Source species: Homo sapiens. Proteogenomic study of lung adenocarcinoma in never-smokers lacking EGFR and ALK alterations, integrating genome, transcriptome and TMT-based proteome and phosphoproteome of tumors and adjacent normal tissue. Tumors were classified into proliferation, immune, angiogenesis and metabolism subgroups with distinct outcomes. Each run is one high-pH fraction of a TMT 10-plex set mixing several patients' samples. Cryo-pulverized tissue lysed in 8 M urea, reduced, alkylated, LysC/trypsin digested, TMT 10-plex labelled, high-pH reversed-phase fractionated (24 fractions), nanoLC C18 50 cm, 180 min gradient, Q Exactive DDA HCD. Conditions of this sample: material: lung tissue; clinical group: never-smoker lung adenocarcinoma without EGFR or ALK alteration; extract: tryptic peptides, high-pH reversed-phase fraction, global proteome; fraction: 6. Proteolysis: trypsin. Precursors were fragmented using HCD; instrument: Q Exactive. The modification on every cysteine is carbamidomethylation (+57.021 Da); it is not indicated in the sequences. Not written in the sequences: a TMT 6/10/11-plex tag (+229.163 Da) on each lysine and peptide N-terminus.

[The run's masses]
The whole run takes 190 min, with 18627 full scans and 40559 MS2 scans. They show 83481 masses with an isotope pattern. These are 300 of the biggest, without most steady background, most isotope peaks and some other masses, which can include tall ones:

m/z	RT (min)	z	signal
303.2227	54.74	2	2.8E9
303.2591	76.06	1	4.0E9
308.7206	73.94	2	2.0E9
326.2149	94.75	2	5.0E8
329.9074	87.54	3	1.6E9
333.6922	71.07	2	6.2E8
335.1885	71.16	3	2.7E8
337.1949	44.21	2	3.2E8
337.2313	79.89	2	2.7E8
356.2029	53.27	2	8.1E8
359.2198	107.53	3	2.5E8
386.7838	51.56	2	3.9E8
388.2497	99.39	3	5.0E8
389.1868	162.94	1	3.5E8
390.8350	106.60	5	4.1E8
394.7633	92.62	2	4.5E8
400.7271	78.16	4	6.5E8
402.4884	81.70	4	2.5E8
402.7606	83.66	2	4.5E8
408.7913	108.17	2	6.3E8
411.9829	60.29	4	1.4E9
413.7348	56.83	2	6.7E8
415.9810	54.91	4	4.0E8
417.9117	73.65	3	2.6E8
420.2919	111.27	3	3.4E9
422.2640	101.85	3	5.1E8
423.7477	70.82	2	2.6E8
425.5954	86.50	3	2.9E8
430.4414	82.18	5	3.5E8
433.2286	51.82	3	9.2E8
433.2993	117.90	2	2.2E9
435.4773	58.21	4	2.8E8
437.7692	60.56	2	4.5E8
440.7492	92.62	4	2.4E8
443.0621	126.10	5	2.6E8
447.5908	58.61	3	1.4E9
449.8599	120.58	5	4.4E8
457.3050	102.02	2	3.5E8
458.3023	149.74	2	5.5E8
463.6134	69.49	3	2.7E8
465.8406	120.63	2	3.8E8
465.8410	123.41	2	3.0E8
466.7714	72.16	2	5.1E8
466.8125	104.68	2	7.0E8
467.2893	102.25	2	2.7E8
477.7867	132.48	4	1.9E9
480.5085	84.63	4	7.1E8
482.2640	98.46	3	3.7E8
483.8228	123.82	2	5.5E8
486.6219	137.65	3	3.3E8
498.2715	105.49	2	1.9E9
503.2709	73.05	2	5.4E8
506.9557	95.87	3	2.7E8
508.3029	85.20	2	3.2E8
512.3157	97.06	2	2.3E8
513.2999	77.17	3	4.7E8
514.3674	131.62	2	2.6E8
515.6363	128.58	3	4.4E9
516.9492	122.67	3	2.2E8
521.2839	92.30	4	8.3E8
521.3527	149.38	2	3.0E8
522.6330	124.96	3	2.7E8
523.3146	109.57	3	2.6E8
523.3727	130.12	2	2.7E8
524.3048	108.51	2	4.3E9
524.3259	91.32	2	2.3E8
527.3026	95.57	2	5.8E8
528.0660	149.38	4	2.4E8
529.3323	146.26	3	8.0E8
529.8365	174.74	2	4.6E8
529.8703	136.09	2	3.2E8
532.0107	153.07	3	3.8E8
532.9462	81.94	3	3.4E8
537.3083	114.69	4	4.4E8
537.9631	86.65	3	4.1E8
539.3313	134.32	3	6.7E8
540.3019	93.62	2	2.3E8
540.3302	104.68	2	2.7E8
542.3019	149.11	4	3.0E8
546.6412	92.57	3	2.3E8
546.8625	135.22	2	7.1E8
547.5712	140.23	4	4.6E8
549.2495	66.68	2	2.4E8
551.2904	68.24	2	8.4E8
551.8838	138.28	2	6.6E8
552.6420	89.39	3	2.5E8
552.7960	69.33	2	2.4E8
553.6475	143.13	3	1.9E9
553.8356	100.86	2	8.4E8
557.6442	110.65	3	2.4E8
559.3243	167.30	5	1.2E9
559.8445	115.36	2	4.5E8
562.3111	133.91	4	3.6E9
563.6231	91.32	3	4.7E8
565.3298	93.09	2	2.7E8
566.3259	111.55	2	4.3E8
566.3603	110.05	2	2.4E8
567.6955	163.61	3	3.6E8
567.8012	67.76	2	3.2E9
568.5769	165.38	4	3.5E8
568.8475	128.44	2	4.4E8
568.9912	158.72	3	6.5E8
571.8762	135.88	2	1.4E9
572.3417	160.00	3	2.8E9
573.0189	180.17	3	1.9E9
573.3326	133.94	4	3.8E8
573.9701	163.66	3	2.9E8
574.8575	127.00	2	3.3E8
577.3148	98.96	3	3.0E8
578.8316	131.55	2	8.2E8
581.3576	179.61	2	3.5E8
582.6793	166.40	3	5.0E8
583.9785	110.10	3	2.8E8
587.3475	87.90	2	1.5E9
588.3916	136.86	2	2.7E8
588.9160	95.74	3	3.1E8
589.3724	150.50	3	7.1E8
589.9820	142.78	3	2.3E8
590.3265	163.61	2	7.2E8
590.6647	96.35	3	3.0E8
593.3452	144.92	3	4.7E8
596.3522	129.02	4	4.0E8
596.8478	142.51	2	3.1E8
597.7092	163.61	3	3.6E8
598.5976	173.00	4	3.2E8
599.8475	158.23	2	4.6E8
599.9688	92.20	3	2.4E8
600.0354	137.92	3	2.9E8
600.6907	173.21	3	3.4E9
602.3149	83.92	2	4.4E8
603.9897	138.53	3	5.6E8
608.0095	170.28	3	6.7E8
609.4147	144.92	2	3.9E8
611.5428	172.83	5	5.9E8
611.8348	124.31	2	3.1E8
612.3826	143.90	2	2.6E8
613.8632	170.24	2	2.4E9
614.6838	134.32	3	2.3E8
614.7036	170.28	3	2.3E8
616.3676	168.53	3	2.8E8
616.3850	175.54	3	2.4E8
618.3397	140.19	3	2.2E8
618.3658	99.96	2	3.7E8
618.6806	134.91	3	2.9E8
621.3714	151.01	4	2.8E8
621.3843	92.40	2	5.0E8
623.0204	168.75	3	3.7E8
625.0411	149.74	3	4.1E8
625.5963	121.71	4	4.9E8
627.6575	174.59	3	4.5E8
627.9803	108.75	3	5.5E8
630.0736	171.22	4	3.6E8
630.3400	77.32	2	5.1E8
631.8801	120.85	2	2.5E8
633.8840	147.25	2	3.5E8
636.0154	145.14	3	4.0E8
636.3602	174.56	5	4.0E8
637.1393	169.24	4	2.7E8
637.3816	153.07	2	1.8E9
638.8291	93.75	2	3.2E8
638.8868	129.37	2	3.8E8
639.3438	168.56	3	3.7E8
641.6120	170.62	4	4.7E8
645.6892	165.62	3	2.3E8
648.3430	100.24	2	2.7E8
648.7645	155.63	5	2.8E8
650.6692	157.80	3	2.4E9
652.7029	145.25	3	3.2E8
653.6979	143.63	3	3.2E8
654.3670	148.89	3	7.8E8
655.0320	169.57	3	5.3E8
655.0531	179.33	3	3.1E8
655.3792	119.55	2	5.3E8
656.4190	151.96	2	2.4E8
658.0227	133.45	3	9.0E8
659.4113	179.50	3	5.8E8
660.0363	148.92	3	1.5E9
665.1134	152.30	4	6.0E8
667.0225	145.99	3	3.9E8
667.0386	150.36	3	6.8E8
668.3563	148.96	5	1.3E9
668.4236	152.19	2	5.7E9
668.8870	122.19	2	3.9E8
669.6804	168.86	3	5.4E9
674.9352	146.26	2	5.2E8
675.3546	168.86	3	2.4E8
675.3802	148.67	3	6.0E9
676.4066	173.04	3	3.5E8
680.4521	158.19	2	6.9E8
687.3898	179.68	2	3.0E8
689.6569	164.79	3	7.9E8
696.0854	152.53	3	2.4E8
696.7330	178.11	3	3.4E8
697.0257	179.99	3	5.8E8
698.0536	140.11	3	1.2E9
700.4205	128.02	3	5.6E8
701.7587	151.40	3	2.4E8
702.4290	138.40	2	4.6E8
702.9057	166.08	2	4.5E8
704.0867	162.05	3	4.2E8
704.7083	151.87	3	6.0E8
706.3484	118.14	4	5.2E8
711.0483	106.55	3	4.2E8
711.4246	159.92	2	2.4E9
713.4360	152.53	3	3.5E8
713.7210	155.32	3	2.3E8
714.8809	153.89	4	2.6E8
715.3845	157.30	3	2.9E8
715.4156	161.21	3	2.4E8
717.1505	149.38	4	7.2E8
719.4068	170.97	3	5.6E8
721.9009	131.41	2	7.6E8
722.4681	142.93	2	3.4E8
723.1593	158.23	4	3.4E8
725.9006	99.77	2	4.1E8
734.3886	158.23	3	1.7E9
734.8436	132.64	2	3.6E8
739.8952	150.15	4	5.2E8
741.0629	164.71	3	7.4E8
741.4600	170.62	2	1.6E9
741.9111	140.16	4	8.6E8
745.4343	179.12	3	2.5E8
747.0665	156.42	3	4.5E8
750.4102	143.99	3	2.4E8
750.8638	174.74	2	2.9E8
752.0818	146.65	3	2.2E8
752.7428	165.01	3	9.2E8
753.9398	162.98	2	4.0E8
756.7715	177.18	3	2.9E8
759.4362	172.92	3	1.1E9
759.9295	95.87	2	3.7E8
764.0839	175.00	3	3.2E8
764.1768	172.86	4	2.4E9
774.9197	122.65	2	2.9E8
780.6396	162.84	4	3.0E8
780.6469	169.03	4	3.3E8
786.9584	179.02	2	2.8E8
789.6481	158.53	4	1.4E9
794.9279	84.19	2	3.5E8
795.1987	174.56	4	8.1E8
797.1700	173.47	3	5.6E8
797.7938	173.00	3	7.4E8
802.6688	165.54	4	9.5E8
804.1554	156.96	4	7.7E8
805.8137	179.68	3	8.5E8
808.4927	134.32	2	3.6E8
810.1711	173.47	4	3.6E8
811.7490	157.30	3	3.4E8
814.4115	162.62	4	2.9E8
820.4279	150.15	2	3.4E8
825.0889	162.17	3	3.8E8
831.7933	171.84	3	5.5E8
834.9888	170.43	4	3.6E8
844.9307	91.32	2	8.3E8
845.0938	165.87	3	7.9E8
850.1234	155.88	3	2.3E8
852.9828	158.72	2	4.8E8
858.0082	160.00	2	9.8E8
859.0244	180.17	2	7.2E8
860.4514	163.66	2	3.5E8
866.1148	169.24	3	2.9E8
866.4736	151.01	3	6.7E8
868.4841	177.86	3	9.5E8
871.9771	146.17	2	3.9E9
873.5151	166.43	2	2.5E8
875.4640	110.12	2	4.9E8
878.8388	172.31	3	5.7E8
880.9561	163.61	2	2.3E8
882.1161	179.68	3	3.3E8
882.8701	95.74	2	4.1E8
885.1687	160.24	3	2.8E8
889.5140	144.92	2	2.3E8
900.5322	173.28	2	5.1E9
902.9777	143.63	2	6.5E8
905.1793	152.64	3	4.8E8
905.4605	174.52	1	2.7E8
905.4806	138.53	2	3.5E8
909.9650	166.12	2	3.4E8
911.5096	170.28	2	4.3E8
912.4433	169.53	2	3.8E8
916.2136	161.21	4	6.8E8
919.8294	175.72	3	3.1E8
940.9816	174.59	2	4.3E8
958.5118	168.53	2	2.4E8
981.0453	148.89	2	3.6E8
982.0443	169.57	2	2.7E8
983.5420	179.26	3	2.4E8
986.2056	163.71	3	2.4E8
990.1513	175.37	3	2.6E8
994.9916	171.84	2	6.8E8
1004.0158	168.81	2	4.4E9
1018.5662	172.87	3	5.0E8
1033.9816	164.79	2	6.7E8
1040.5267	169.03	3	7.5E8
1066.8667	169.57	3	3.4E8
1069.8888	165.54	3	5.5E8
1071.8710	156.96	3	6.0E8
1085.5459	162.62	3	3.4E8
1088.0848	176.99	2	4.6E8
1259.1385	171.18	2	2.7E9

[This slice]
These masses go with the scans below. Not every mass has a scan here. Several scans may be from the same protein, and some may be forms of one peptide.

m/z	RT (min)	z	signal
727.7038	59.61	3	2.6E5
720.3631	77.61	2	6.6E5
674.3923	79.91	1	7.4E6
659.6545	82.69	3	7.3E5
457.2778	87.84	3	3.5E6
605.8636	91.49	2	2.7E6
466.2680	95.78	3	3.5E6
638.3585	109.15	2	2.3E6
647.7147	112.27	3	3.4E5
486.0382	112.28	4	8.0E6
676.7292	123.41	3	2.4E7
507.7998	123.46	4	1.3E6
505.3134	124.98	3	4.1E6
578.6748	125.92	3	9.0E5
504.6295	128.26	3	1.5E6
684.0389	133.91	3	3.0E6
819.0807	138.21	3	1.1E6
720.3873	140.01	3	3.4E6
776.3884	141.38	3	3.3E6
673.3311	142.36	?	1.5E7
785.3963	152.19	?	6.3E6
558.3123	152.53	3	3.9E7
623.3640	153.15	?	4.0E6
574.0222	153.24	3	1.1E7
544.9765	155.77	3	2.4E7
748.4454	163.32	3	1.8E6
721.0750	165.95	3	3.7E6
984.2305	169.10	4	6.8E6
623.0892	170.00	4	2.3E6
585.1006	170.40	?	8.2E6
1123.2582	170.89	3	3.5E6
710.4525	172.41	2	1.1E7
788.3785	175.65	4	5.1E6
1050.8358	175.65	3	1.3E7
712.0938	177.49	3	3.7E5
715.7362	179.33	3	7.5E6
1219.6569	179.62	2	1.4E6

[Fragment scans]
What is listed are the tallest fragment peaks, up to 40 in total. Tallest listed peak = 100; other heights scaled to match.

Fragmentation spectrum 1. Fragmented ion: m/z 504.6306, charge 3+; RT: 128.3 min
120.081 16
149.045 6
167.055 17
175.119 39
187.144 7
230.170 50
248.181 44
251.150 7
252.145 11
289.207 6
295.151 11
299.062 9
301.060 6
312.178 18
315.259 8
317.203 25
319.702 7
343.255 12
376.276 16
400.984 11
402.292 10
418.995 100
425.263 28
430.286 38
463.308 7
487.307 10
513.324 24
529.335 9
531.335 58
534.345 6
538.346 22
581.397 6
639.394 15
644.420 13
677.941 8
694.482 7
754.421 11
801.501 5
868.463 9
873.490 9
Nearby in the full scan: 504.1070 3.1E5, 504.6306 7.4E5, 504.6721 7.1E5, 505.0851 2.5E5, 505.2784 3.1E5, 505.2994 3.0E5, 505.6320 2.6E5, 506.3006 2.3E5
Peak identities: 175.12 [y1 +R], 312.18 [y2 +H], 425.26 [y3 +L], 538.35 [y4 +L], 639.39 [y5 +T], 754.42 [y6 +D], 868.46 [y7 +N], 317.20 [b1 +S], 430.29 [b2 +L], 531.34 [b3 +T], 644.42 [b4 +L], 873.49 [b6 +ND], 295.15 [y2-NH3], 513.32 [b3-H2O], 289.21 [a1], 402.29 [a2], 251.15 [int(LH)], 230.17 [intact tag]
Proposed peptides:
#1 SLTLNDTLLHR	99%

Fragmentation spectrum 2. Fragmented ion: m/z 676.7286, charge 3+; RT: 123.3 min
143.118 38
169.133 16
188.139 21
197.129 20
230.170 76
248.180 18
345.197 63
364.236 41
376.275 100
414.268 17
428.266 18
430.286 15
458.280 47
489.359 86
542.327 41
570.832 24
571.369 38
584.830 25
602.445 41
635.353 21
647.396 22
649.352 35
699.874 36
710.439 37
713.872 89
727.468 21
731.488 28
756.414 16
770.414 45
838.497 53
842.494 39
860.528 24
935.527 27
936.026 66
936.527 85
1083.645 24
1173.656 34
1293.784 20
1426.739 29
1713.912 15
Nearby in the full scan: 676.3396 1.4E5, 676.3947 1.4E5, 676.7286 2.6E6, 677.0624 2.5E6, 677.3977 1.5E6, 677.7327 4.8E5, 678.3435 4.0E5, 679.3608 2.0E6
Peak identities: 376.28 [y1 +K], 489.36 [y2 +I], 602.45 [y3 +I], 731.49 [y4 +E], 860.53 [y5 +E], 1173.66 [y8 +PSE], 842.49 [y12^2+], 345.20 [b1 +D], 458.28 [b2 +I], 571.37 [b3 +I], 727.47 [b4 +R], 364.24 [b4^2+], 428.27 [b5^2+ +Q], 584.83 [b8^2+ +PSE], 649.35 [b9^2+ +E], 1426.74 [b10 +E], 713.87 [b10^2+], 770.41 [b11^2+ +I], 710.44 [b4-NH3], 838.50 [b5-NH3], 430.29 [a2], 230.17 [intact tag]
Proposed peptides:
#1 DIIRQPSEEEIIK	99%

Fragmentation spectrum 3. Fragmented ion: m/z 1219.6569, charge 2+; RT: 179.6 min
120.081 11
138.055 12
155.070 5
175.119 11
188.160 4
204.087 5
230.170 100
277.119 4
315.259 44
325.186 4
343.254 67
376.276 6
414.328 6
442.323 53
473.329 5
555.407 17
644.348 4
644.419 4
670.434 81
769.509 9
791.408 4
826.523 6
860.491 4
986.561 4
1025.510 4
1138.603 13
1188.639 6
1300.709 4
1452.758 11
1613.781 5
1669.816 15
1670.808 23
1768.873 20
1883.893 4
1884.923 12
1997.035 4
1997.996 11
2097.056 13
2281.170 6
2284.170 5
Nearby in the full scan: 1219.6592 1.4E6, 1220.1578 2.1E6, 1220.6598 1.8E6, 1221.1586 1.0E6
Peak identities: 175.12 [y1 +R], 644.35 [y7], 791.41 [y8 +F], 1025.51 [y10 +SF], 1138.60 [y11 +L], 1452.76 [y15], 1669.82 [y17 +GC], 1768.87 [y18 +V], 1883.89 [y19 +D], 343.25 [b1 +I], 442.32 [b2 +V], 555.41 [b3 +L], 670.43 [b4 +D], 769.51 [b5 +V], 826.52 [b6 +G], 986.56 [b7 +C], 1300.71 [b11], 315.26 [a1], 414.33 [a2], 120.08 [F immonium], 230.17 [intact tag], 1670.81 [y17 isotope]
Proposed peptides:
#1 IVLDVGCGSGILSFFAAQAGAR	99%

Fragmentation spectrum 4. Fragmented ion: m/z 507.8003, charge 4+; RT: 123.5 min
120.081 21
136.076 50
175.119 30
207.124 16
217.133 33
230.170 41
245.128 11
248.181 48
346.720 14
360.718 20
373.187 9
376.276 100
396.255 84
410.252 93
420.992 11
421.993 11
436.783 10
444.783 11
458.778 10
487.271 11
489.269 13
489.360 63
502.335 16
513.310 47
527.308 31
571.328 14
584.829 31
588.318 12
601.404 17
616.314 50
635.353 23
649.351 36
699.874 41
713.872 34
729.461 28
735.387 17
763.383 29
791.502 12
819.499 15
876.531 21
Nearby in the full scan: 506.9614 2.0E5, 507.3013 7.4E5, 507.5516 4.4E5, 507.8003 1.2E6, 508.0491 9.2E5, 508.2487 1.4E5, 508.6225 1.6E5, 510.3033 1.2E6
Same neutral mass as scan 2, in a different charge state and at about the same time. Shared peaks include scan 2's b8^2+, b9^2+, b10^2+, y1 and y2.
Peak identities: 376.28 [y1 +K], 489.36 [y2 +I], 584.83 [b8^2+], 649.35 [b9^2+ +E], 713.87 [b10^2+ +E], 230.17 [intact tag]
Proposed peptides:
#1 DIIRQPSEEEIIK	90%

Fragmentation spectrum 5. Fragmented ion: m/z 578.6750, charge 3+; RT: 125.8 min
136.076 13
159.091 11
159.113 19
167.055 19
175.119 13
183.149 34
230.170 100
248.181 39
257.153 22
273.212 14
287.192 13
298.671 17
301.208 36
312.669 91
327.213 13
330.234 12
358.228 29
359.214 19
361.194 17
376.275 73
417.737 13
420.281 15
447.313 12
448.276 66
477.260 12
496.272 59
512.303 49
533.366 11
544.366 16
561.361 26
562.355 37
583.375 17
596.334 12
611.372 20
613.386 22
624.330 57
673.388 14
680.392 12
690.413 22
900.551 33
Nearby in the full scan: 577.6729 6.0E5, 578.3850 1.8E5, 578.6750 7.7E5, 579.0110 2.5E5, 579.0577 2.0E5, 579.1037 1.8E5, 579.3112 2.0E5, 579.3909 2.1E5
Peak identities: 376.28 [y1 +K], 562.36 [y2 +W], 690.41 [y3 +Q], 900.55 [y5 +PI], 359.21 [b1 +E], 496.27 [b2 +H], 624.33 [b3 +Q], 312.67 [b3^2+], 361.19 [b4^2+ +P], 417.74 [b5^2+ +L], 673.39 [y3-NH3], 596.33 [a3], 159.09 [W immonium], 230.17 [intact tag]
Proposed peptides:
#1 EHQPLPIQWK	99%

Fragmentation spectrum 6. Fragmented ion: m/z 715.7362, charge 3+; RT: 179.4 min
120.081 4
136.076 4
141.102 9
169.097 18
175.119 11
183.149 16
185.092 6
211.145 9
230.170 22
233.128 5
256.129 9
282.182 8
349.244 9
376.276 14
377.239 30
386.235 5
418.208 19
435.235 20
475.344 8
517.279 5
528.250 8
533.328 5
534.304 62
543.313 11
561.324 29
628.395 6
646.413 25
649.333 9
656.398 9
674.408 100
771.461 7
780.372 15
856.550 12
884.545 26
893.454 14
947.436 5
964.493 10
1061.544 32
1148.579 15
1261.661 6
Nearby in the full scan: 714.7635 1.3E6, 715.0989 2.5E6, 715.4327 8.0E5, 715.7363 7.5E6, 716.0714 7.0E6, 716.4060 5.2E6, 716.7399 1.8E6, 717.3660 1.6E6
Peak identities: 175.12 [y1 +R], 435.24 [y3 +PY], 534.30 [y4 +V], 649.33 [y5 +D], 780.37 [y6 +M], 893.45 [y7 +L], 964.49 [y8 +A], 1061.54 [y9 +P], 1148.58 [y10 +S], 1261.66 [y11 +L], 377.24 [b1 +F], 561.32 [b3 +PS], 674.41 [b4 +L], 771.46 [b5 +P], 884.55 [b6 +I], 418.21 [y3-NH3], 517.28 [y4-NH3], 543.31 [b3-H2O], 656.40 [b4-H2O], 349.24 [a1], 533.33 [a3], 646.41 [a4], 856.55 [a6], 141.10 [int(PA-CO)], 169.10 [int(PA)], 183.15 [int(LP-CO)], 185.09 [int(PS)], 211.15 [int(LP)], 256.13 [int(SPA)], 282.18 [int(PAL)], 528.25 [int(PALMD)], 120.08 [F immonium], 136.08 [Y immonium], 230.17 [intact tag]
Proposed peptides:
#1 FPSLPILSPALMDVPYR	99%

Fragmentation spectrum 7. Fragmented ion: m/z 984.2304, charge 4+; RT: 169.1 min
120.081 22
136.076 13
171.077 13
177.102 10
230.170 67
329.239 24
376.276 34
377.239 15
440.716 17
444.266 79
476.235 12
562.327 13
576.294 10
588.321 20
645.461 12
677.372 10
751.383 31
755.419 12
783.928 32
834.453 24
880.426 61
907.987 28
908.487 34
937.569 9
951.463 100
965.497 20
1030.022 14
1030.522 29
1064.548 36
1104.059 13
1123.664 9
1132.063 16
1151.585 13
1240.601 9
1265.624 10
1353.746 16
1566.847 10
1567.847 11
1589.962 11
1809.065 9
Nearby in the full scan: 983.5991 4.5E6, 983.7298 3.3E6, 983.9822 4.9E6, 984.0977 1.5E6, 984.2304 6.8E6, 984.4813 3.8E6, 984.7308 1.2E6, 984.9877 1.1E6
Peak identities: 376.28 [y1 +K], 645.46 [y3 +LR], 937.57 [y5 +YE], 562.33 [y6^2+ +W], 1353.75 [y8 +TE], 677.37 [y8^2+], 755.42 [y10^2+ +GV], 1566.85 [y11 +G], 783.93 [y11^2+], 834.45 [y12^2+ +T], 907.99 [y13^2+ +F], 965.50 [y14^2+ +D], 1030.02 [y15^2+ +E], 1132.06 [y17^2+ +GF], 329.24 [b1 +V], 444.27 [b2 +N(+0.98)], 588.32 [b4 +GS], 751.38 [b5 +Y], 880.43 [b6 +E], 951.46 [b7 +A], 1064.55 [b8 +L], 1151.59 [b9 +S], 1265.62 [b11 +GG], 120.08 [F immonium], 136.08 [Y immonium], 230.17 [intact tag], 908.49 [y13^2+ isotope], 1030.52 [y15^2+ isotope], 1567.85 [y11 isotope]
Proposed peptides:
#1 VN(+0.98)GSYEALSGGSTSEGFEDFTGGVTEWYELRK at M+2	90%

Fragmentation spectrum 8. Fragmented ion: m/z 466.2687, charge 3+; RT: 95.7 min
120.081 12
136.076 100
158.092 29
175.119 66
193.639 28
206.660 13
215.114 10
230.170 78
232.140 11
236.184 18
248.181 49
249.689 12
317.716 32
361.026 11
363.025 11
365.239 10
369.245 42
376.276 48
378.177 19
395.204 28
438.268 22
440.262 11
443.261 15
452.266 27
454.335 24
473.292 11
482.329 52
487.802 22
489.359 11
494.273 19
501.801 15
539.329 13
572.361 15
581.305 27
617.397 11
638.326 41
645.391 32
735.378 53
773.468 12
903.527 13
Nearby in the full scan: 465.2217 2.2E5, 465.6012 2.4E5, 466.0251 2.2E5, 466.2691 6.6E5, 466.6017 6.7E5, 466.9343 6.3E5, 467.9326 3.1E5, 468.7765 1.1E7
Peak identities: 175.12 [y1 +R], 232.14 [y2 +G], 395.20 [y3 +Y], 494.27 [y4 +V], 581.31 [y5 +S], 638.33 [y6 +G], 735.38 [y7 +P], 193.64 [b1^2+ +R], 903.53 [b6], 452.27 [b6^2+], 501.80 [b7^2+ +V], 158.09 [y1-NH3], 215.11 [y2-NH3], 378.18 [y3-NH3], 482.33 [b2-NH3], 645.39 [b3-NH3], 443.26 [b6-H2O^2+], 136.08 [Y immonium], 230.17 [intact tag]
Proposed peptides:
#1 RLYPGSVYGR	99%

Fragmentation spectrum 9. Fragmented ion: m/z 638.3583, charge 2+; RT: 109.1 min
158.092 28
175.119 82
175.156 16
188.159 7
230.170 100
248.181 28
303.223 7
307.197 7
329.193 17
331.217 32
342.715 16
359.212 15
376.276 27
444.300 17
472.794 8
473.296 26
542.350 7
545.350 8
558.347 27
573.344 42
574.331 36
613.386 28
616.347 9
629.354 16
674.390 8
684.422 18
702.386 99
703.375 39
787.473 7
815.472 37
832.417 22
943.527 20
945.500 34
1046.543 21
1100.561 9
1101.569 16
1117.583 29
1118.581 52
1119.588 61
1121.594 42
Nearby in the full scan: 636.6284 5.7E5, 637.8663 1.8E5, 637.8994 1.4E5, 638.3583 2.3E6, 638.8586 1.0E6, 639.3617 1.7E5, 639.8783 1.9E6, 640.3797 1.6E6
Peak identities: 175.12 [y1 +R], 574.33 [y5], 703.38 [y6 +E], 832.42 [y7 +E], 945.50 [y8 +L], 331.22 [b1 +T], 444.30 [b2 +L], 573.34 [b3 +E], 702.39 [b4 +E], 815.47 [b5 +L], 943.53 [b6 +Q], 158.09 [y1-NH3], 303.22 [a1], 545.35 [a3], 674.39 [a4], 787.47 [a5], 629.35 [precursor-H2O^2+], 230.17 [intact tag]
Proposed peptides:
#1 TLEELQSAR	99%

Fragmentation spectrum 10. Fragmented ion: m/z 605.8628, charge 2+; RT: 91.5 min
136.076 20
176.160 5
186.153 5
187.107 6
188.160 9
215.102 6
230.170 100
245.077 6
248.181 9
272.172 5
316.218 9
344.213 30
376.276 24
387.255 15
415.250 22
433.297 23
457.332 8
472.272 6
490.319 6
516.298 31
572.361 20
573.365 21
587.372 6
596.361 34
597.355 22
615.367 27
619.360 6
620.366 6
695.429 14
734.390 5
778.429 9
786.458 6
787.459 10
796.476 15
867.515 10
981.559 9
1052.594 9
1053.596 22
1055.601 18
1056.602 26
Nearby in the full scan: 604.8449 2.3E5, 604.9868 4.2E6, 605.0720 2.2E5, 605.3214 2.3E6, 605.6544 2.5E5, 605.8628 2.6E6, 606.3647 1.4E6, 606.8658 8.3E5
Peak identities: 376.28 [y1 +K], 433.30 [y2 +G], 596.36 [y3 +Y], 695.43 [y4 +V], 796.48 [y5 +T], 867.52 [y6 +A], 344.21 [b1 +N], 415.25 [b2 +A], 516.30 [b3 +T], 615.37 [b4 +V], 778.43 [b5 +Y], 316.22 [a1], 387.26 [a2], 587.37 [a4], 597.36 [precursor-NH3^2+], 136.08 [Y immonium], 230.17 [intact tag]
Proposed peptides:
#1 NATVYGK	99%

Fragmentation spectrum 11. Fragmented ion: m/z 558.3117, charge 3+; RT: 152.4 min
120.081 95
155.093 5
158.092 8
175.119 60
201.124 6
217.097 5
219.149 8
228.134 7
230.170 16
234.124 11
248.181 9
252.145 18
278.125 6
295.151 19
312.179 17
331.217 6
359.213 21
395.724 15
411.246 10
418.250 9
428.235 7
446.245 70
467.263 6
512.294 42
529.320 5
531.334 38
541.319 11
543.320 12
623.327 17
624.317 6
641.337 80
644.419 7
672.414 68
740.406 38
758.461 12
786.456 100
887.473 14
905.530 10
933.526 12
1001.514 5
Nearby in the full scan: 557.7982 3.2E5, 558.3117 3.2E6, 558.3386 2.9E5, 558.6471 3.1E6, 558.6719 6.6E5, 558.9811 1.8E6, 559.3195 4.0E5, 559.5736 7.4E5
Peak identities: 175.12 [y1 +R], 312.18 [y2 +H], 411.25 [y3 +V], 512.29 [y4 +T], 641.34 [y5 +E], 740.41 [y6 +V], 887.47 [y7 +F], 1001.51 [y8 +N], 359.21 [b1 +E], 446.25 [b2 +S], 672.41 [b4 +LL], 786.46 [b5 +N], 933.53 [b6 +F], 158.09 [y1-NH3], 295.15 [y2-NH3], 623.33 [y5-H2O], 428.24 [b2-H2O], 541.32 [b3-H2O], 331.22 [a1], 418.25 [a2], 531.33 [a3], 644.42 [a4], 758.46 [a5], 905.53 [a6], 201.12 [int(SL)], 228.13 [int(LN)], 120.08 [F immonium], 230.17 [intact tag]
Proposed peptides:
#1 ESLLNFVETVHR	99%

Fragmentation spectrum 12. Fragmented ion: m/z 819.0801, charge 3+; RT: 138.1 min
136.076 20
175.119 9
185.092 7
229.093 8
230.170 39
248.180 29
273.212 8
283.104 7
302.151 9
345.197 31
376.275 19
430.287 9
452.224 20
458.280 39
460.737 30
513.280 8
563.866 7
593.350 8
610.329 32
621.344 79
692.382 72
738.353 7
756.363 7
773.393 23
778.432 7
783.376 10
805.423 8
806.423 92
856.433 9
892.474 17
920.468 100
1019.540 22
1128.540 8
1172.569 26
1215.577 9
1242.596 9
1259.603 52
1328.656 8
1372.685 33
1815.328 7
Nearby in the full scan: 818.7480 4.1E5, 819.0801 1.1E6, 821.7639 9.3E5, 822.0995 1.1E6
Peak identities: 175.12 [y1 +R], 513.28 [y5], 610.33 [y6 +P], 773.39 [y7 +Y], 345.20 [b1 +D], 458.28 [b2 +L], 621.34 [b3 +Y], 692.38 [b4 +A], 806.42 [b5 +N], 920.47 [b6 +N], 1019.54 [b7 +V], 756.36 [y7-NH3], 856.43 [y8-CH4SO], 1172.57 [y12-CH4SO], 1259.60 [y13-CH4SO], 1372.69 [y14-CH4SO], 430.29 [a2], 593.35 [a3], 778.43 [a5], 892.47 [a6], 229.09 [int(NN)], 136.08 [Y immonium], 230.17 [intact tag]
Proposed peptides:
#1 DLYANNVLSGGTTM(+15.99)YPGIAD(-18.01)R	85%

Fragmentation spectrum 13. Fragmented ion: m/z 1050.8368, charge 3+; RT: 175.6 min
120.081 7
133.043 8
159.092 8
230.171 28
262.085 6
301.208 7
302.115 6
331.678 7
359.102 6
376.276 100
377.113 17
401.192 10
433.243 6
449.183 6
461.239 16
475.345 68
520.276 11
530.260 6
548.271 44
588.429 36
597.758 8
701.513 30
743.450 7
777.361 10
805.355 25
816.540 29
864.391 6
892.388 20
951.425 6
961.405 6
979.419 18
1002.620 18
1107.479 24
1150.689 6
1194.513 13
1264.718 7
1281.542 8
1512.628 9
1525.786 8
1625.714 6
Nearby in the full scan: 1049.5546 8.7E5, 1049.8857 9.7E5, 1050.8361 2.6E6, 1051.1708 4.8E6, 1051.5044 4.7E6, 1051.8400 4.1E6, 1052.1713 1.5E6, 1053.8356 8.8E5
Peak identities: 376.28 [y1 +K], 475.35 [y2 +V], 588.43 [y3 +L], 701.51 [y4 +L], 816.54 [y5 +D], 1002.62 [y6 +W], 1264.72 [y8 +DF], 1525.79 [y10 +CT], 301.21 [b1 +A], 461.24 [b2 +C], 548.27 [b3 +S], 805.36 [b5 +PC], 892.39 [b6 +S], 979.42 [b7 +S], 1107.48 [b8 +Q], 1194.51 [b9 +S], 1281.54 [b10 +S], 1512.63 [b13 +SSG], 1625.71 [b14 +I], 530.26 [b3-H2O], 961.41 [b7-H2O], 433.24 [a2], 520.28 [a3], 777.36 [a5], 864.39 [a6], 951.43 [a7], 262.09 [int(CT)], 302.12 [int(WD)], 359.10 [int(CTD-H2O)], 377.11 [int(CTD)], 449.18 [int(DFW)], 120.08 [F immonium], 133.04 [C(cam) immonium], 159.09 [W immonium], 230.17 [intact tag]
Proposed peptides:
#1 ACSPCSSQSSSSGICTDFWDLLVK	99%

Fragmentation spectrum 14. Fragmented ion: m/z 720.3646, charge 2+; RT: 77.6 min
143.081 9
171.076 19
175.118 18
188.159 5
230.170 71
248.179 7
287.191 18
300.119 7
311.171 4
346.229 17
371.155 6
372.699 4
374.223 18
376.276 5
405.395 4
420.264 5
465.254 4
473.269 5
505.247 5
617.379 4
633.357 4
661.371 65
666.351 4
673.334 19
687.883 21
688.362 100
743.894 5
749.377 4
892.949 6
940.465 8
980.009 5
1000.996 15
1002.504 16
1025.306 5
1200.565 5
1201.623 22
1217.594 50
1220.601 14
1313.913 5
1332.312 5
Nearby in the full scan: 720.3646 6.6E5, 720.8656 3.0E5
Peak identities: -
Proposed peptides: not identified

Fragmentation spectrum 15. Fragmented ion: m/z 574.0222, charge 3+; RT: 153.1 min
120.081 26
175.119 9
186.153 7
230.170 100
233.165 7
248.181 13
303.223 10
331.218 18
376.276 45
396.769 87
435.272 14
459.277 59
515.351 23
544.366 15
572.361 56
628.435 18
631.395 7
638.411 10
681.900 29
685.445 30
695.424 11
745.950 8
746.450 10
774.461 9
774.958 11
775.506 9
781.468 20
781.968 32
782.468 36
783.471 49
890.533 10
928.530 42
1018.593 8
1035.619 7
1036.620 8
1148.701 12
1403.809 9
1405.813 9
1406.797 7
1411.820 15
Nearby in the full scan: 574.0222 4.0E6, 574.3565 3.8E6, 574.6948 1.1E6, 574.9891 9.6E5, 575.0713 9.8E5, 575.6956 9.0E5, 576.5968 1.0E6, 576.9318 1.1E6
Peak identities: 376.28 [y1 +K], 396.77 [y4^2+ +FLR], 1035.62 [y6 +QD], 1148.70 [y7 +I], 631.40 [y8^2+ +I], 695.42 [y9^2+ +Q], 331.22 [b1 +T], 459.28 [b2 +Q], 572.36 [b3 +I], 685.45 [b4 +I], 928.53 [b6 +QD], 515.35 [y2-NH3], 628.44 [y3-NH3], 775.51 [y4-NH3], 890.53 [y5-NH3], 1018.59 [y6-NH3], 303.22 [a1], 544.37 [a3], 120.08 [F immonium], 230.17 [intact tag], 1036.62 [y6 isotope]
Proposed peptides:
#1 TQIIQDFLRK	99%

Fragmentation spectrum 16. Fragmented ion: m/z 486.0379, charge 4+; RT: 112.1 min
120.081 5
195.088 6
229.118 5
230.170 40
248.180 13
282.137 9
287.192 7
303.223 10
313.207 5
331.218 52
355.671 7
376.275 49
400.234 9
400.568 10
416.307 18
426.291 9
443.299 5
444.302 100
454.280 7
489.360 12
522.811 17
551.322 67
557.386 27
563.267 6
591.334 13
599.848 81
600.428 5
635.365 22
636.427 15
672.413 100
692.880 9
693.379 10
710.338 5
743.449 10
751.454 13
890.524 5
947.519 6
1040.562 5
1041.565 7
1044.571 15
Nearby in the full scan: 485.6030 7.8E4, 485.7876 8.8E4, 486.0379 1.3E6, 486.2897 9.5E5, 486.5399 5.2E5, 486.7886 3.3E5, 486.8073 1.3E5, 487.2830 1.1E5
Peak identities: 376.28 [y1 +K], 489.36 [y2 +I], 636.43 [y3 +F], 751.45 [y4 +D], 454.28 [y5^2+ +R], 522.81 [y6^2+ +H], 551.32 [y7^2+ +G], 599.85 [y8^2+ +P], 400.23 [y8^3+], 635.37 [y9^2+ +A], 692.88 [y10^2+ +D], 331.22 [b1 +T], 444.30 [b2 +I], 557.39 [b3 +I], 672.41 [b4 +D], 743.45 [b5 +A], 890.52 [y5-NH3], 591.33 [y8-NH3^2+], 426.29 [b2-H2O], 303.22 [a1], 416.31 [a2], 195.09 [int(GH)], 229.12 [int(ID)], 563.27 [int(PGHRD)], 710.34 [int(PGHRDF)], 120.08 [F immonium], 230.17 [intact tag], 400.57 [y8^3+ isotope], 693.38 [y10^2+ isotope]
Proposed peptides:
#1 TIIDAPGHRDFIK	99%

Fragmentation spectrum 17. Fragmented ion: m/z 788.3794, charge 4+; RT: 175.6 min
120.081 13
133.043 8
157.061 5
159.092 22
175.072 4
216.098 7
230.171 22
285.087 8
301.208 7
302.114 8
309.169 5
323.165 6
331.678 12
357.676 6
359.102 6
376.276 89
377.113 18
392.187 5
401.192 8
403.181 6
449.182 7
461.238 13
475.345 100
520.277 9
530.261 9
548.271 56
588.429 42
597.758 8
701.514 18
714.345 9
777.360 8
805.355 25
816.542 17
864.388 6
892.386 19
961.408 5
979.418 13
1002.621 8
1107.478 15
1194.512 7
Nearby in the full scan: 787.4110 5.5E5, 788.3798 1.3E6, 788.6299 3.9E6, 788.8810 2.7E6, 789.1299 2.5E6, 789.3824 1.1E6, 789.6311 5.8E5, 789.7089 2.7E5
The same neutral mass as scan 13, at another charge and at about the same time. Recurring here: scan 13's b8, b9, y1, y2, y3, y4, y5 and y6.
Peak identities: 376.28 [y1 +K], 475.35 [y2 +V], 588.43 [y3 +L], 701.51 [y4 +L], 816.54 [y5 +D], 1002.62 [y6 +W], 301.21 [b1 +A], 461.24 [b2 +C], 548.27 [b3 +S], 805.36 [b5 +PC], 892.39 [b6 +S], 979.42 [b7 +S], 1107.48 [b8 +Q], 1194.51 [b9 +S], 530.26 [b3-H2O], 961.41 [b7-H2O], 520.28 [a3], 777.36 [a5], 864.39 [a6], 157.06 [int(SS-H2O)], 175.07 [int(SS)], 216.10 [int(SQ)], 302.11 [int(WD)], 359.10 [int(CTD-H2O)], 377.11 [int(CTD)], 449.18 [int(DFW)], 120.08 [F immonium], 133.04 [C(cam) immonium], 159.09 [W immonium], 230.17 [intact tag]
Proposed peptides:
#1 ACSPCSSQSSSSGICTDFWDLLVK	99%

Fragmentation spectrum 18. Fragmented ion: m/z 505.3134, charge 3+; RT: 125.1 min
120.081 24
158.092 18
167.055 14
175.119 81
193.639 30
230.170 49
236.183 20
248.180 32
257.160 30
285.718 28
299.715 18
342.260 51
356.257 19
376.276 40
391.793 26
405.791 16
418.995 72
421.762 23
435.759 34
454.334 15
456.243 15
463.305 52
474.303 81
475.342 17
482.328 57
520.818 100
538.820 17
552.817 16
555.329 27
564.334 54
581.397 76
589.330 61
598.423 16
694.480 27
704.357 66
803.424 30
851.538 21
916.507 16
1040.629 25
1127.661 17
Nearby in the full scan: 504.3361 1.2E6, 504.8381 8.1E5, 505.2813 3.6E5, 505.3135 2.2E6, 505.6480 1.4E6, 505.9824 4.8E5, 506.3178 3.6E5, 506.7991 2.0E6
Peak identities: 175.12 [y1 +R], 474.30 [y4 +SIV], 589.33 [y5 +D], 704.36 [y6 +D], 803.42 [y7 +V], 916.51 [y8 +L], 193.64 [b1^2+ +R], 598.42 [b3 +IV], 299.72 [b3^2+], 356.26 [b4^2+ +L], 405.79 [b5^2+ +V], 463.31 [b6^2+ +D], 1040.63 [b7 +D], 520.82 [b7^2+], 1127.66 [b8 +S], 564.33 [b8^2+], 158.09 [y1-NH3], 257.16 [y2-NH3], 482.33 [b2-NH3], 581.40 [b3-NH3], 694.48 [b4-NH3], 555.33 [b8-H2O^2+], 230.17 [intact tag]
Proposed peptides:
#1 RIVLVDDSIVR	99%

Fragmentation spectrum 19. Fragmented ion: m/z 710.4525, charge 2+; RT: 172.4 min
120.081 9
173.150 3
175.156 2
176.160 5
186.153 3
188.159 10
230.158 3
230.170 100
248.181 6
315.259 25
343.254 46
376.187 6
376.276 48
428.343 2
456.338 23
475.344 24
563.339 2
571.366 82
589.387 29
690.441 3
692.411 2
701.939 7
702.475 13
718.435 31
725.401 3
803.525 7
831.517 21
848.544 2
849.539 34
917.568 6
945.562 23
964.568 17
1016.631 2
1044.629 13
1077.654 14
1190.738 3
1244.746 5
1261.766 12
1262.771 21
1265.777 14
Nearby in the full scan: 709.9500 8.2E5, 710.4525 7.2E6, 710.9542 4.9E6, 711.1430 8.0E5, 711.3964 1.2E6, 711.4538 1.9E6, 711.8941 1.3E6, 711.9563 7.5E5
Peak identities: 376.28 [y1 +K], 475.34 [y2 +V], 589.39 [y3 +N], 702.48 [y4 +L], 849.54 [y5 +F], 964.57 [y6 +D], 1077.65 [y7 +L], 343.25 [b1 +L], 456.34 [b2 +L], 571.37 [b3 +D], 718.44 [b4 +F], 831.52 [b5 +L], 945.56 [b6 +N], 1044.63 [b7 +V], 315.26 [a1], 428.34 [a2], 690.44 [a4], 803.53 [a5], 917.57 [a6], 1016.63 [a7], 701.94 [precursor-NH3^2+], 376.19 [int(LDF)], 120.08 [F immonium], 230.17 [intact tag]
Proposed peptides:
#1 LLDFLNVK	99%

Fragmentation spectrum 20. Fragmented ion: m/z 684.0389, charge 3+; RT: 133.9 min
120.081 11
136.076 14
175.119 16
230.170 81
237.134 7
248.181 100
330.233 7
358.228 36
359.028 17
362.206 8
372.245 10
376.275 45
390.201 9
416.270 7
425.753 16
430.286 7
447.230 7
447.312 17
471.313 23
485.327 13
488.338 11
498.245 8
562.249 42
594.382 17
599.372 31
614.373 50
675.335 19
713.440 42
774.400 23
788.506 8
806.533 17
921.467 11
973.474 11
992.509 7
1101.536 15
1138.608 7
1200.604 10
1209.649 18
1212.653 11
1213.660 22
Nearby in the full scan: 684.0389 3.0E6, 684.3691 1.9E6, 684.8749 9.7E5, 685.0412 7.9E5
Peak identities: 175.12 [y1 +R], 973.47 [y8], 1101.54 [y9 +Q], 1200.60 [y10 +V], 372.25 [b2 +AA], 485.33 [b3 +L], 614.37 [b4 +E], 713.44 [b5 +V], 425.75 [b6^2+ +H], 498.25 [y4-NH3], 230.17 [intact tag]
Proposed peptides:
#1 AALEVHVQEETVGPWR	90%

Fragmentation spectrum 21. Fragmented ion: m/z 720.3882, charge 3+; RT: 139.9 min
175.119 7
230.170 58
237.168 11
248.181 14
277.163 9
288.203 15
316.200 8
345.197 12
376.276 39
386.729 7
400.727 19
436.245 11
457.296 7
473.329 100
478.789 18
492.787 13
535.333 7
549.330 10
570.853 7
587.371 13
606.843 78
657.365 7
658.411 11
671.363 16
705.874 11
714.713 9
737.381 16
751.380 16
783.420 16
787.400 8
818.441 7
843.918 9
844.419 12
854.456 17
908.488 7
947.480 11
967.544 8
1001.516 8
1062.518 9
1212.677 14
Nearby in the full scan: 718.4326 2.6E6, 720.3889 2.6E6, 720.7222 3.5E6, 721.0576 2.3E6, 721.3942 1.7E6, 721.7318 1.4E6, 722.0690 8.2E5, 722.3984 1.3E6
Peak identities: 376.28 [y1 +K], 473.33 [y2 +P], 237.17 [y2^2+], 587.37 [y3 +N], 658.41 [y4 +A], 818.44 [y5 +C], 947.48 [y6 +E], 1062.52 [y7 +D], 345.20 [b1 +D], 400.73 [b5^2+], 436.25 [b6^2+ +A], 492.79 [b7^2+ +L], 549.33 [b8^2+ +L], 1212.68 [b9 +D], 606.84 [b9^2+], 671.36 [b10^2+ +E], 751.38 [b11^2+ +C], 843.92 [b13^2+ +AN], 783.42 [b5-NH3], 854.46 [b6-NH3], 967.54 [b7-NH3], 714.71 [precursor-NH3^3+], 230.17 [intact tag], 844.42 [b13^2+ isotope]
Proposed peptides:
#1 DGRLEALLDECANPK	99%

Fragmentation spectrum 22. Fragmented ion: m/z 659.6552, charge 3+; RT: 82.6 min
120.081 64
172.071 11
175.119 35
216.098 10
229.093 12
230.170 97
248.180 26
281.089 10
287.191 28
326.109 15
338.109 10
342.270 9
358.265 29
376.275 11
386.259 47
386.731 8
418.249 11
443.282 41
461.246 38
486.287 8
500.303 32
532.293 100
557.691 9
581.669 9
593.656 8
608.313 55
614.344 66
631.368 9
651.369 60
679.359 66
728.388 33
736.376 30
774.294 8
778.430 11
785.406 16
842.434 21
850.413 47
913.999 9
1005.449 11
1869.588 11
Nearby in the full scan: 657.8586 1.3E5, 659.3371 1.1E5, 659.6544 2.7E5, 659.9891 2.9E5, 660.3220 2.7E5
Peak identities: 175.12 [y1 +R], 461.25 [y4 +SQA], 608.31 [y5 +F], 679.36 [y6 +A], 736.38 [y7 +G], 850.41 [y9 +GG], 287.19 [b1 +G], 386.26 [b2 +V], 443.28 [b3 +G], 500.30 [b4 +G], 614.34 [b5 +N], 728.39 [b6 +N], 785.41 [b7 +G], 842.43 [b8 +G], 358.27 [a2], 172.07 [int(GN)], 216.10 [int(SQ)], 229.09 [int(NN)], 120.08 [F immonium], 230.17 [intact tag]
Proposed peptides:
#1 GVGGNNGGNGNGGGAFSQAR	99%

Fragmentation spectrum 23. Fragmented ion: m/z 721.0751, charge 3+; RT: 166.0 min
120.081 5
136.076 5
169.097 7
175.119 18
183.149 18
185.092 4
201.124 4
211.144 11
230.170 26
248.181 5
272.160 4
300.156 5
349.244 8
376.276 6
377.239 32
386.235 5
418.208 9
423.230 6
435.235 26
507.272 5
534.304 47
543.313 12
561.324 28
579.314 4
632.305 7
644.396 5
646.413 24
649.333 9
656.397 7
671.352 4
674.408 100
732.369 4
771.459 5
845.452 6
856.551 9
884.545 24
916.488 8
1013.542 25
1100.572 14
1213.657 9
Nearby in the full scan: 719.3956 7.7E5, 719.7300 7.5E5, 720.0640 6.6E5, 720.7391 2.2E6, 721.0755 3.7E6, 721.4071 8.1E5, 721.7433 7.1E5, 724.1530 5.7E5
Relative to scan 6, this peptide measures about 16.02 Da heavier. The peaks in common include scan 6's b3, b4, b5, b6, y1, y3, y4 and y5.
Peak identities: 175.12 [y1 +R], 435.24 [y3 +PY], 534.30 [y4 +V], 649.33 [y5 +D], 377.24 [b1 +F], 561.32 [b3 +PS], 674.41 [b4 +L], 771.46 [b5 +P], 884.55 [b6 +I], 418.21 [y3-NH3], 632.31 [y5-NH3], 732.37 [y6-CH4SO], 845.45 [y7-CH4SO], 916.49 [y8-CH4SO], 1013.54 [y9-CH4SO], 1100.57 [y10-CH4SO], 1213.66 [y11-CH4SO], 543.31 [b3-H2O], 656.40 [b4-H2O], 349.24 [a1], 646.41 [a4], 856.55 [a6], 169.10 [int(PA)], 183.15 [int(LP-CO)], 185.09 [int(PS)], 201.12 [int(SL)], 211.14 [int(LP)], 120.08 [F immonium], 136.08 [Y immonium], 230.17 [intact tag]
Proposed peptides:
#1 FPSLPILSPALM(+15.99)DVPYR	75%
#2 FPSLPILSP(+15.99)ALMDVPYR	15%
These differ only in where the modification sits.

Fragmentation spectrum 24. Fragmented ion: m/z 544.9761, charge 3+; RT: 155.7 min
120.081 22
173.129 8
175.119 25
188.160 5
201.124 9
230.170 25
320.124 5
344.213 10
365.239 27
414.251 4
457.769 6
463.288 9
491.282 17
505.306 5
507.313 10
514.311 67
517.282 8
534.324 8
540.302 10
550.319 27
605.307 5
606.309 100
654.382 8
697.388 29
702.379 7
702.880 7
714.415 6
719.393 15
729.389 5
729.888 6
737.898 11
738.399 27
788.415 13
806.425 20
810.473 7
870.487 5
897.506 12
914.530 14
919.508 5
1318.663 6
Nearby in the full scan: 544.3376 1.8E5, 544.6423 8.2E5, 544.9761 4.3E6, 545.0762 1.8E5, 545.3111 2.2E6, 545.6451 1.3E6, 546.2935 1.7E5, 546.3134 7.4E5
Peak identities: 714.42 [y4], 414.25 [y5^2+ +L], 806.43 [b5], 919.51 [b6 +L], 697.39 [y4-NH3], 810.47 [y5-NH3], 788.42 [b5-H2O], 230.17 [intact tag]
Proposed peptides:
#1 GYIQDLHNSK	60%

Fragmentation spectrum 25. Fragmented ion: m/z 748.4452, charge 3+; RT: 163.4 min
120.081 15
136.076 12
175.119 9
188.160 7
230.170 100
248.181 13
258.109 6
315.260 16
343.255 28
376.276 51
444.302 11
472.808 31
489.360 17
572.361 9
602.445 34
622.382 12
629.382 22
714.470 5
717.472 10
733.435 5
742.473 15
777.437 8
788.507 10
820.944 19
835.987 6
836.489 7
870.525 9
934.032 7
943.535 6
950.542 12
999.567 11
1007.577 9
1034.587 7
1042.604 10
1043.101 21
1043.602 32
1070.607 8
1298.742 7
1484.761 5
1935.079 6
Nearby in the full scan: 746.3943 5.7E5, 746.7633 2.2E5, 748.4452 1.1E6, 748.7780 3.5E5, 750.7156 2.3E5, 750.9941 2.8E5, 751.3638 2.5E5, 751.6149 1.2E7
Peak identities: 376.28 [y1 +K], 489.36 [y2 +L], 602.45 [y3 +L], 717.47 [y4 +D], 788.51 [y5 +A], 472.81 [y6^2+ +R], 622.38 [y9^2+ +ALD], 835.99 [y13^2+], 950.54 [y15^2+ +TQ], 343.26 [b1 +L], 444.30 [b2 +T], 572.36 [b3 +Q], 629.38 [b4 +G], 742.47 [b5 +L], 870.53 [b6 +Q], 999.57 [b7 +E], 1070.61 [b8 +A], 820.94 [b13^2+], 934.03 [b15^2+ +LL], 1042.60 [y7-NH3], 315.26 [a1], 714.47 [a5], 258.11 [int(QE)], 230.17 [intact tag], 836.49 [y13^2+ isotope], 1043.60 [y7-NH3 isotope]
Proposed peptides:
#1 LTQGLQEALDRADLLK at M+1	99%

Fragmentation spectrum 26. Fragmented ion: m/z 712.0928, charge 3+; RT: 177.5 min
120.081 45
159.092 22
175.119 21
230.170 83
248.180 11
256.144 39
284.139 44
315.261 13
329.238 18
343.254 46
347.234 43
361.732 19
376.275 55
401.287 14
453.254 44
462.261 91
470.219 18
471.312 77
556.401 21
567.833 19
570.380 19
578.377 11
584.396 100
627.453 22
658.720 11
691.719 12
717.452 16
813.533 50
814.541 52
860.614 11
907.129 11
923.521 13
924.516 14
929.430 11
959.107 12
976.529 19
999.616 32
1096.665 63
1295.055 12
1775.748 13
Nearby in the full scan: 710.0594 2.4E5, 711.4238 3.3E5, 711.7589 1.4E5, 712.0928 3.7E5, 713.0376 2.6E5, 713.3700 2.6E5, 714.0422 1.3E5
Peak identities: 175.12 [y1 +R], 401.29 [y3 +LI], 627.45 [y5 +LI], 813.53 [y6 +W], 999.62 [y7 +W], 1096.67 [y8 +P], 343.25 [b1 +I], 471.31 [b2 +Q], 584.40 [b3 +L], 923.52 [b6 +HSD], 462.26 [b6^2+], 453.25 [b6-H2O^2+], 315.26 [a1], 556.40 [a3], 256.14 [int(PW-CO)], 284.14 [int(PW)], 470.22 [int(PWW)], 159.09 [W immonium], 230.17 [intact tag], 814.54 [y6 isotope], 924.52 [b6 isotope]
Proposed peptides:
#1 IQLHSDLPWWLILIR at M+2	99%

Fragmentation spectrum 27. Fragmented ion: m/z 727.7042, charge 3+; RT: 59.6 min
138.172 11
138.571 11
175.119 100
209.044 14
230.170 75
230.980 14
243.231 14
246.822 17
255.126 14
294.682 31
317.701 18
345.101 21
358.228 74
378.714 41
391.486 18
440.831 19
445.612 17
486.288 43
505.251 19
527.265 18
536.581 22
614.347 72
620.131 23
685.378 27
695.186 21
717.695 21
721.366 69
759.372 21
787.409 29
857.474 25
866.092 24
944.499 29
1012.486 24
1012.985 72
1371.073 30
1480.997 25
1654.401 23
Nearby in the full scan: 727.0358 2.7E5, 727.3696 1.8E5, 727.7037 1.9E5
Peak identities: 175.12 [y1 +R], 294.68 [y5^2+], 358.23 [b1 +Q], 486.29 [b2 +Q], 614.35 [b3 +Q], 685.38 [b4 +A], 857.47 [b6 +AT], 944.50 [b7 +S], 787.41 [y7-NH3], 721.37 [precursor-NH3^3+], 230.17 [intact tag]
Proposed peptides:
#1 QQQAATSESSQSEASVRR at M+2	90%

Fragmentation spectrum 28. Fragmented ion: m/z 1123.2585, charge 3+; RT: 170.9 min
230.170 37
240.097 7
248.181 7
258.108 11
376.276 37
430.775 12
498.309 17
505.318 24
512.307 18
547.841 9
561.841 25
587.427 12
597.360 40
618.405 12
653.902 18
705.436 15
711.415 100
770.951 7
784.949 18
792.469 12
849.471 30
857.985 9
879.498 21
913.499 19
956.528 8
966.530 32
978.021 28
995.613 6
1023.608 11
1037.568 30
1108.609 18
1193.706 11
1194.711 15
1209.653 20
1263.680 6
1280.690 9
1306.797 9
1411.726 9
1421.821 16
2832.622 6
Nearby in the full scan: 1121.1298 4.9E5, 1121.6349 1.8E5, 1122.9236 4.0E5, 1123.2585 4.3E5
Peak identities: 376.28 [y1 +K], 505.32 [y2 +E], 618.41 [y3 +L], 705.44 [y4 +S], 792.47 [y5 +S], 879.50 [y6 +S], 966.53 [y7 +S], 1037.57 [y8 +A], 1108.61 [y9 +A], 1209.65 [y10 +T], 1280.69 [y11 +A], 587.43 [b1 +K], 430.78 [b3^2+ +LC], 1023.61 [b4 +Y], 512.31 [b4^2+], 561.84 [b5^2+ +V], 1193.71 [b6 +A], 597.36 [b6^2+], 1306.80 [b7 +L], 653.90 [b7^2+], 1421.82 [b8 +D], 711.42 [b8^2+], 784.95 [b9^2+ +F], 849.47 [b10^2+ +E], 995.61 [a4], 230.17 [intact tag], 1194.71 [b6 isotope]
Proposed peptides:
#1 KLCYVALDFENEM(+15.99)ATAASSSSLEK	90%

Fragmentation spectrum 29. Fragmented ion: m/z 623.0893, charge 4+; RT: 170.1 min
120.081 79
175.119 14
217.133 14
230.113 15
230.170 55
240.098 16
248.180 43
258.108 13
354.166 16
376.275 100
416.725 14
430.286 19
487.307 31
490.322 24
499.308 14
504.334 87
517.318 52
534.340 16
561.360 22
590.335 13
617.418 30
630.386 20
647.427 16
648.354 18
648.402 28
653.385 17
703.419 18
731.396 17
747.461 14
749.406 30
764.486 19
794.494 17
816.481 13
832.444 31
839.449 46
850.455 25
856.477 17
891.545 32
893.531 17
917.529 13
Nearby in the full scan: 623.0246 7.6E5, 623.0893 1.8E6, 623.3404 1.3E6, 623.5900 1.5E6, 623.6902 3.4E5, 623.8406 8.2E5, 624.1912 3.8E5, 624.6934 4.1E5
Peak identities: 376.28 [y1 +K], 504.33 [y2 +Q], 617.42 [y3 +L], 764.49 [y4 +F], 893.53 [y5 +E], 430.29 [b2 +SI], 517.32 [b3 +S], 648.35 [b4 +M], 749.41 [b5 +T], 850.46 [b6 +T], 487.31 [y2-NH3], 747.46 [y4-NH3], 499.31 [b3-H2O], 731.40 [b5-H2O], 832.44 [b6-H2O], 230.11 [int(TQ)], 240.10 [int(QE-H2O)], 258.11 [int(QE)], 120.08 [F immonium], 230.17 [intact tag]
Proposed peptides:
#1 SISMTTFTQQEIEFLQK	99%

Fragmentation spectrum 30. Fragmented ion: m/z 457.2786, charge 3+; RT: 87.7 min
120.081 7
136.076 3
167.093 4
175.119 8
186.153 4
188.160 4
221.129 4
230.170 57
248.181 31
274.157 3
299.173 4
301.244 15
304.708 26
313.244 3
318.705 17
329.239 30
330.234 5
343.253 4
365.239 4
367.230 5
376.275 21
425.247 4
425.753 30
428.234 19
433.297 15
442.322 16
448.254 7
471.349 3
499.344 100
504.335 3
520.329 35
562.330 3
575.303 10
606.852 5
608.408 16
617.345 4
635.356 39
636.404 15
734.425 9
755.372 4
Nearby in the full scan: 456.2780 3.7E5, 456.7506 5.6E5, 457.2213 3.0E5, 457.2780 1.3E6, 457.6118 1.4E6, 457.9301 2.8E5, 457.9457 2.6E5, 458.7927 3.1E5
Peak identities: 376.28 [y1 +K], 433.30 [y2 +G], 520.33 [y3 +S], 635.36 [y4 +D], 734.43 [y5 +V], 329.24 [b1 +V], 442.32 [b2 +I], 499.34 [b3 +G], 636.40 [b4 +H], 318.71 [b4^2+], 425.75 [b6^2+ +VD], 617.35 [y4-H2O], 301.24 [a1], 471.35 [a3], 608.41 [a4], 230.17 [intact tag]
Proposed peptides:
#1 VIGHVDSGK	99%

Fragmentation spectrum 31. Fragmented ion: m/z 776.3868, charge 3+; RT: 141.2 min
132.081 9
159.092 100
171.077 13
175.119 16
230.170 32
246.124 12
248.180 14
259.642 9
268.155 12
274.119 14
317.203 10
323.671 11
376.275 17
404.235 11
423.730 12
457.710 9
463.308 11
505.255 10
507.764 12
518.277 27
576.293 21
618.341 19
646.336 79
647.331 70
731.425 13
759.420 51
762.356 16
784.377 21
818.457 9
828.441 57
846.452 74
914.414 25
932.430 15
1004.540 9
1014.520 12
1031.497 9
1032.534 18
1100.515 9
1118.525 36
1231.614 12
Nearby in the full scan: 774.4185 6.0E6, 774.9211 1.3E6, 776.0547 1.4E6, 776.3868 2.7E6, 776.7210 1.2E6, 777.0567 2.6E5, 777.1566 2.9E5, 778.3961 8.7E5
Peak identities: 175.12 [y1 +R], 505.26 [y4 +LGC], 576.29 [y5 +A], 647.33 [y6 +A], 762.36 [y7 +D], 317.20 [b1 +S], 404.24 [b2 +S], 518.28 [b3 +N], 646.34 [b4 +Q], 759.42 [b5 +L], 846.45 [b6 +S], 1032.53 [b7 +W], 932.43 [y9-CH4SO], 1031.50 [y10-CH4SO], 1118.53 [y11-CH4SO], 1231.61 [y12-CH4SO], 828.44 [b6-H2O], 1014.52 [b7-H2O], 618.34 [a4], 731.43 [a5], 818.46 [a6], 1004.54 [a7], 246.12 [int(SW-CO)], 274.12 [int(SW)], 159.09 [W immonium], 230.17 [intact tag]
Proposed peptides:
#1 SSNQLSWLSVSM(+15.99)DAALGCR	90%

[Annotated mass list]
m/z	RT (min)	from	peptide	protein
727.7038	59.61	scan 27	QQQAATSESSQSEASVRR at M+2	HUWE1
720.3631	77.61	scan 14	no label	-
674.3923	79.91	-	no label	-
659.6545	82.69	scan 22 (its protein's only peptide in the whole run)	GVGGNNGGNGNGGGAFSQAR	SP1 (rests on one peptide)
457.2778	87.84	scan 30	VIGHVDSGK	EEF1A1 (or a close relative)
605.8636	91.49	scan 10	NATVYGK	PARP10
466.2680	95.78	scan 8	RLYPGSVYGR	SMC1A
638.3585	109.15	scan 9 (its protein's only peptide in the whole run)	TLEELQSAR	DNMBP (rests on one peptide)
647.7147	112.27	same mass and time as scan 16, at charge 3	TIIDAPGHRDFIK	EEF1A1 (or a close relative)
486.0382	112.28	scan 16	TIIDAPGHRDFIK	EEF1A1 (or a close relative)
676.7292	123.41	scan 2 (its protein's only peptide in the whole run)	DIIRQPSEEEIIK	PEA15 (rests on one peptide)
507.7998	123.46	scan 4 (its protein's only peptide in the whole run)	DIIRQPSEEEIIK	PEA15 (rests on one peptide)
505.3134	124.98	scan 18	RIVLVDDSIVR	PPAT
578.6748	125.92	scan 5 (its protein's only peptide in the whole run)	EHQPLPIQWK	CD5 (rests on one peptide)
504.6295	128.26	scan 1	SLTLNDTLLHR	CAPN1
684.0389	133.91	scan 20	AALEVHVQEETVGPWR	PARP10
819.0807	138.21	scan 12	DLYANNVLSGGTTM(+15.99)YPGIAD(-18.01)R	ACTA2 (or a close relative)
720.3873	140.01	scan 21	DGRLEALLDECANPK	DIPK2A
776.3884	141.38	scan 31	SSNQLSWLSVSM(+15.99)DAALGCR	HUWE1
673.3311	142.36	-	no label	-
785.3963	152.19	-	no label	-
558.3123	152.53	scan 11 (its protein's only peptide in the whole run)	ESLLNFVETVHR	CPZ (rests on one peptide)
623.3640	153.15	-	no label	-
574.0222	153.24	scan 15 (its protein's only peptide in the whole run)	TQIIQDFLRK	LIG3 (rests on one peptide)
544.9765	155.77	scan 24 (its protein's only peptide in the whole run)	GYIQDLHNSK (uncertain)	CHSY3, if the peptide is right (rests on one peptide)
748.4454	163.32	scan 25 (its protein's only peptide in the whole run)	LTQGLQEALDRADLLK at M+1	CIT (rests on one peptide)
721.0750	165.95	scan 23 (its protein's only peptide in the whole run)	FPSLPILSPALM(+15.99)DVPYR (site uncertain)	AGL (rests on one peptide)
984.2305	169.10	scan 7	VN(+0.98)GSYEALSGGSTSEGFEDFTGGVTEWYELRK at M+2	CAPN1
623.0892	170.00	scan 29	SISMTTFTQQEIEFLQK	AGFG1
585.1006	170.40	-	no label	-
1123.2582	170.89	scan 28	KLCYVALDFENEM(+15.99)ATAASSSSLEK	ACTA2 (or a close relative)
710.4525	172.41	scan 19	LLDFLNVK	DIPK2A
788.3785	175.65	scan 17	ACSPCSSQSSSSGICTDFWDLLVK	HUWE1
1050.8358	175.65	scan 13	ACSPCSSQSSSSGICTDFWDLLVK	HUWE1
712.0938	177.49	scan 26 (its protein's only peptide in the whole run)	IQLHSDLPWWLILIR at M+2	INPP5F (rests on one peptide)
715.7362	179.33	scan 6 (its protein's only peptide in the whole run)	FPSLPILSPALMDVPYR	AGL (rests on one peptide)
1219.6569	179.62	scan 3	IVLDVGCGSGILSFFAAQAGAR	CARM1

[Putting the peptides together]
- Scans 1 and 7: 2 peptides of Calpain-1 catalytic subunit (CAPN1, P07384). These scans cover residues 123-133 and 198-229 of its 714 residues.
- Scans 10 and 20: 2 peptides of Protein mono-ADP-ribosyltransferase PARP10 (PARP10, Q53GL7). These scans cover residues 728-743 and 910-916 of its 1025 residues.
- Scans 12 and 28: 2 peptides of Actin, aortic smooth muscle (ACTA2, P62736). These scans cover residues 217-240 and 294-314 of its 377 residues. Each could also come from a close relative.
- Scans 13, 17, 27 and 31: 3 peptides of E3 ubiquitin-protein ligase HUWE1 (HUWE1, Q7Z6Z7). These scans cover residues 3279-3297, 3371-3394 and 3788-3805 of its 4374 residues.
- Scans 16 and 30: 2 peptides of Elongation factor 1-alpha 1 (EEF1A1, P68104). These scans cover residues 12-20 and 88-100 of its 462 residues. Each could also come from a close relative.
- Scans 19 and 21: 2 peptides of Divergent protein kinase domain 2A (DIPK2A, Q8NDZ4). These scans cover residues 82-89 and 392-406 of its 430 residues.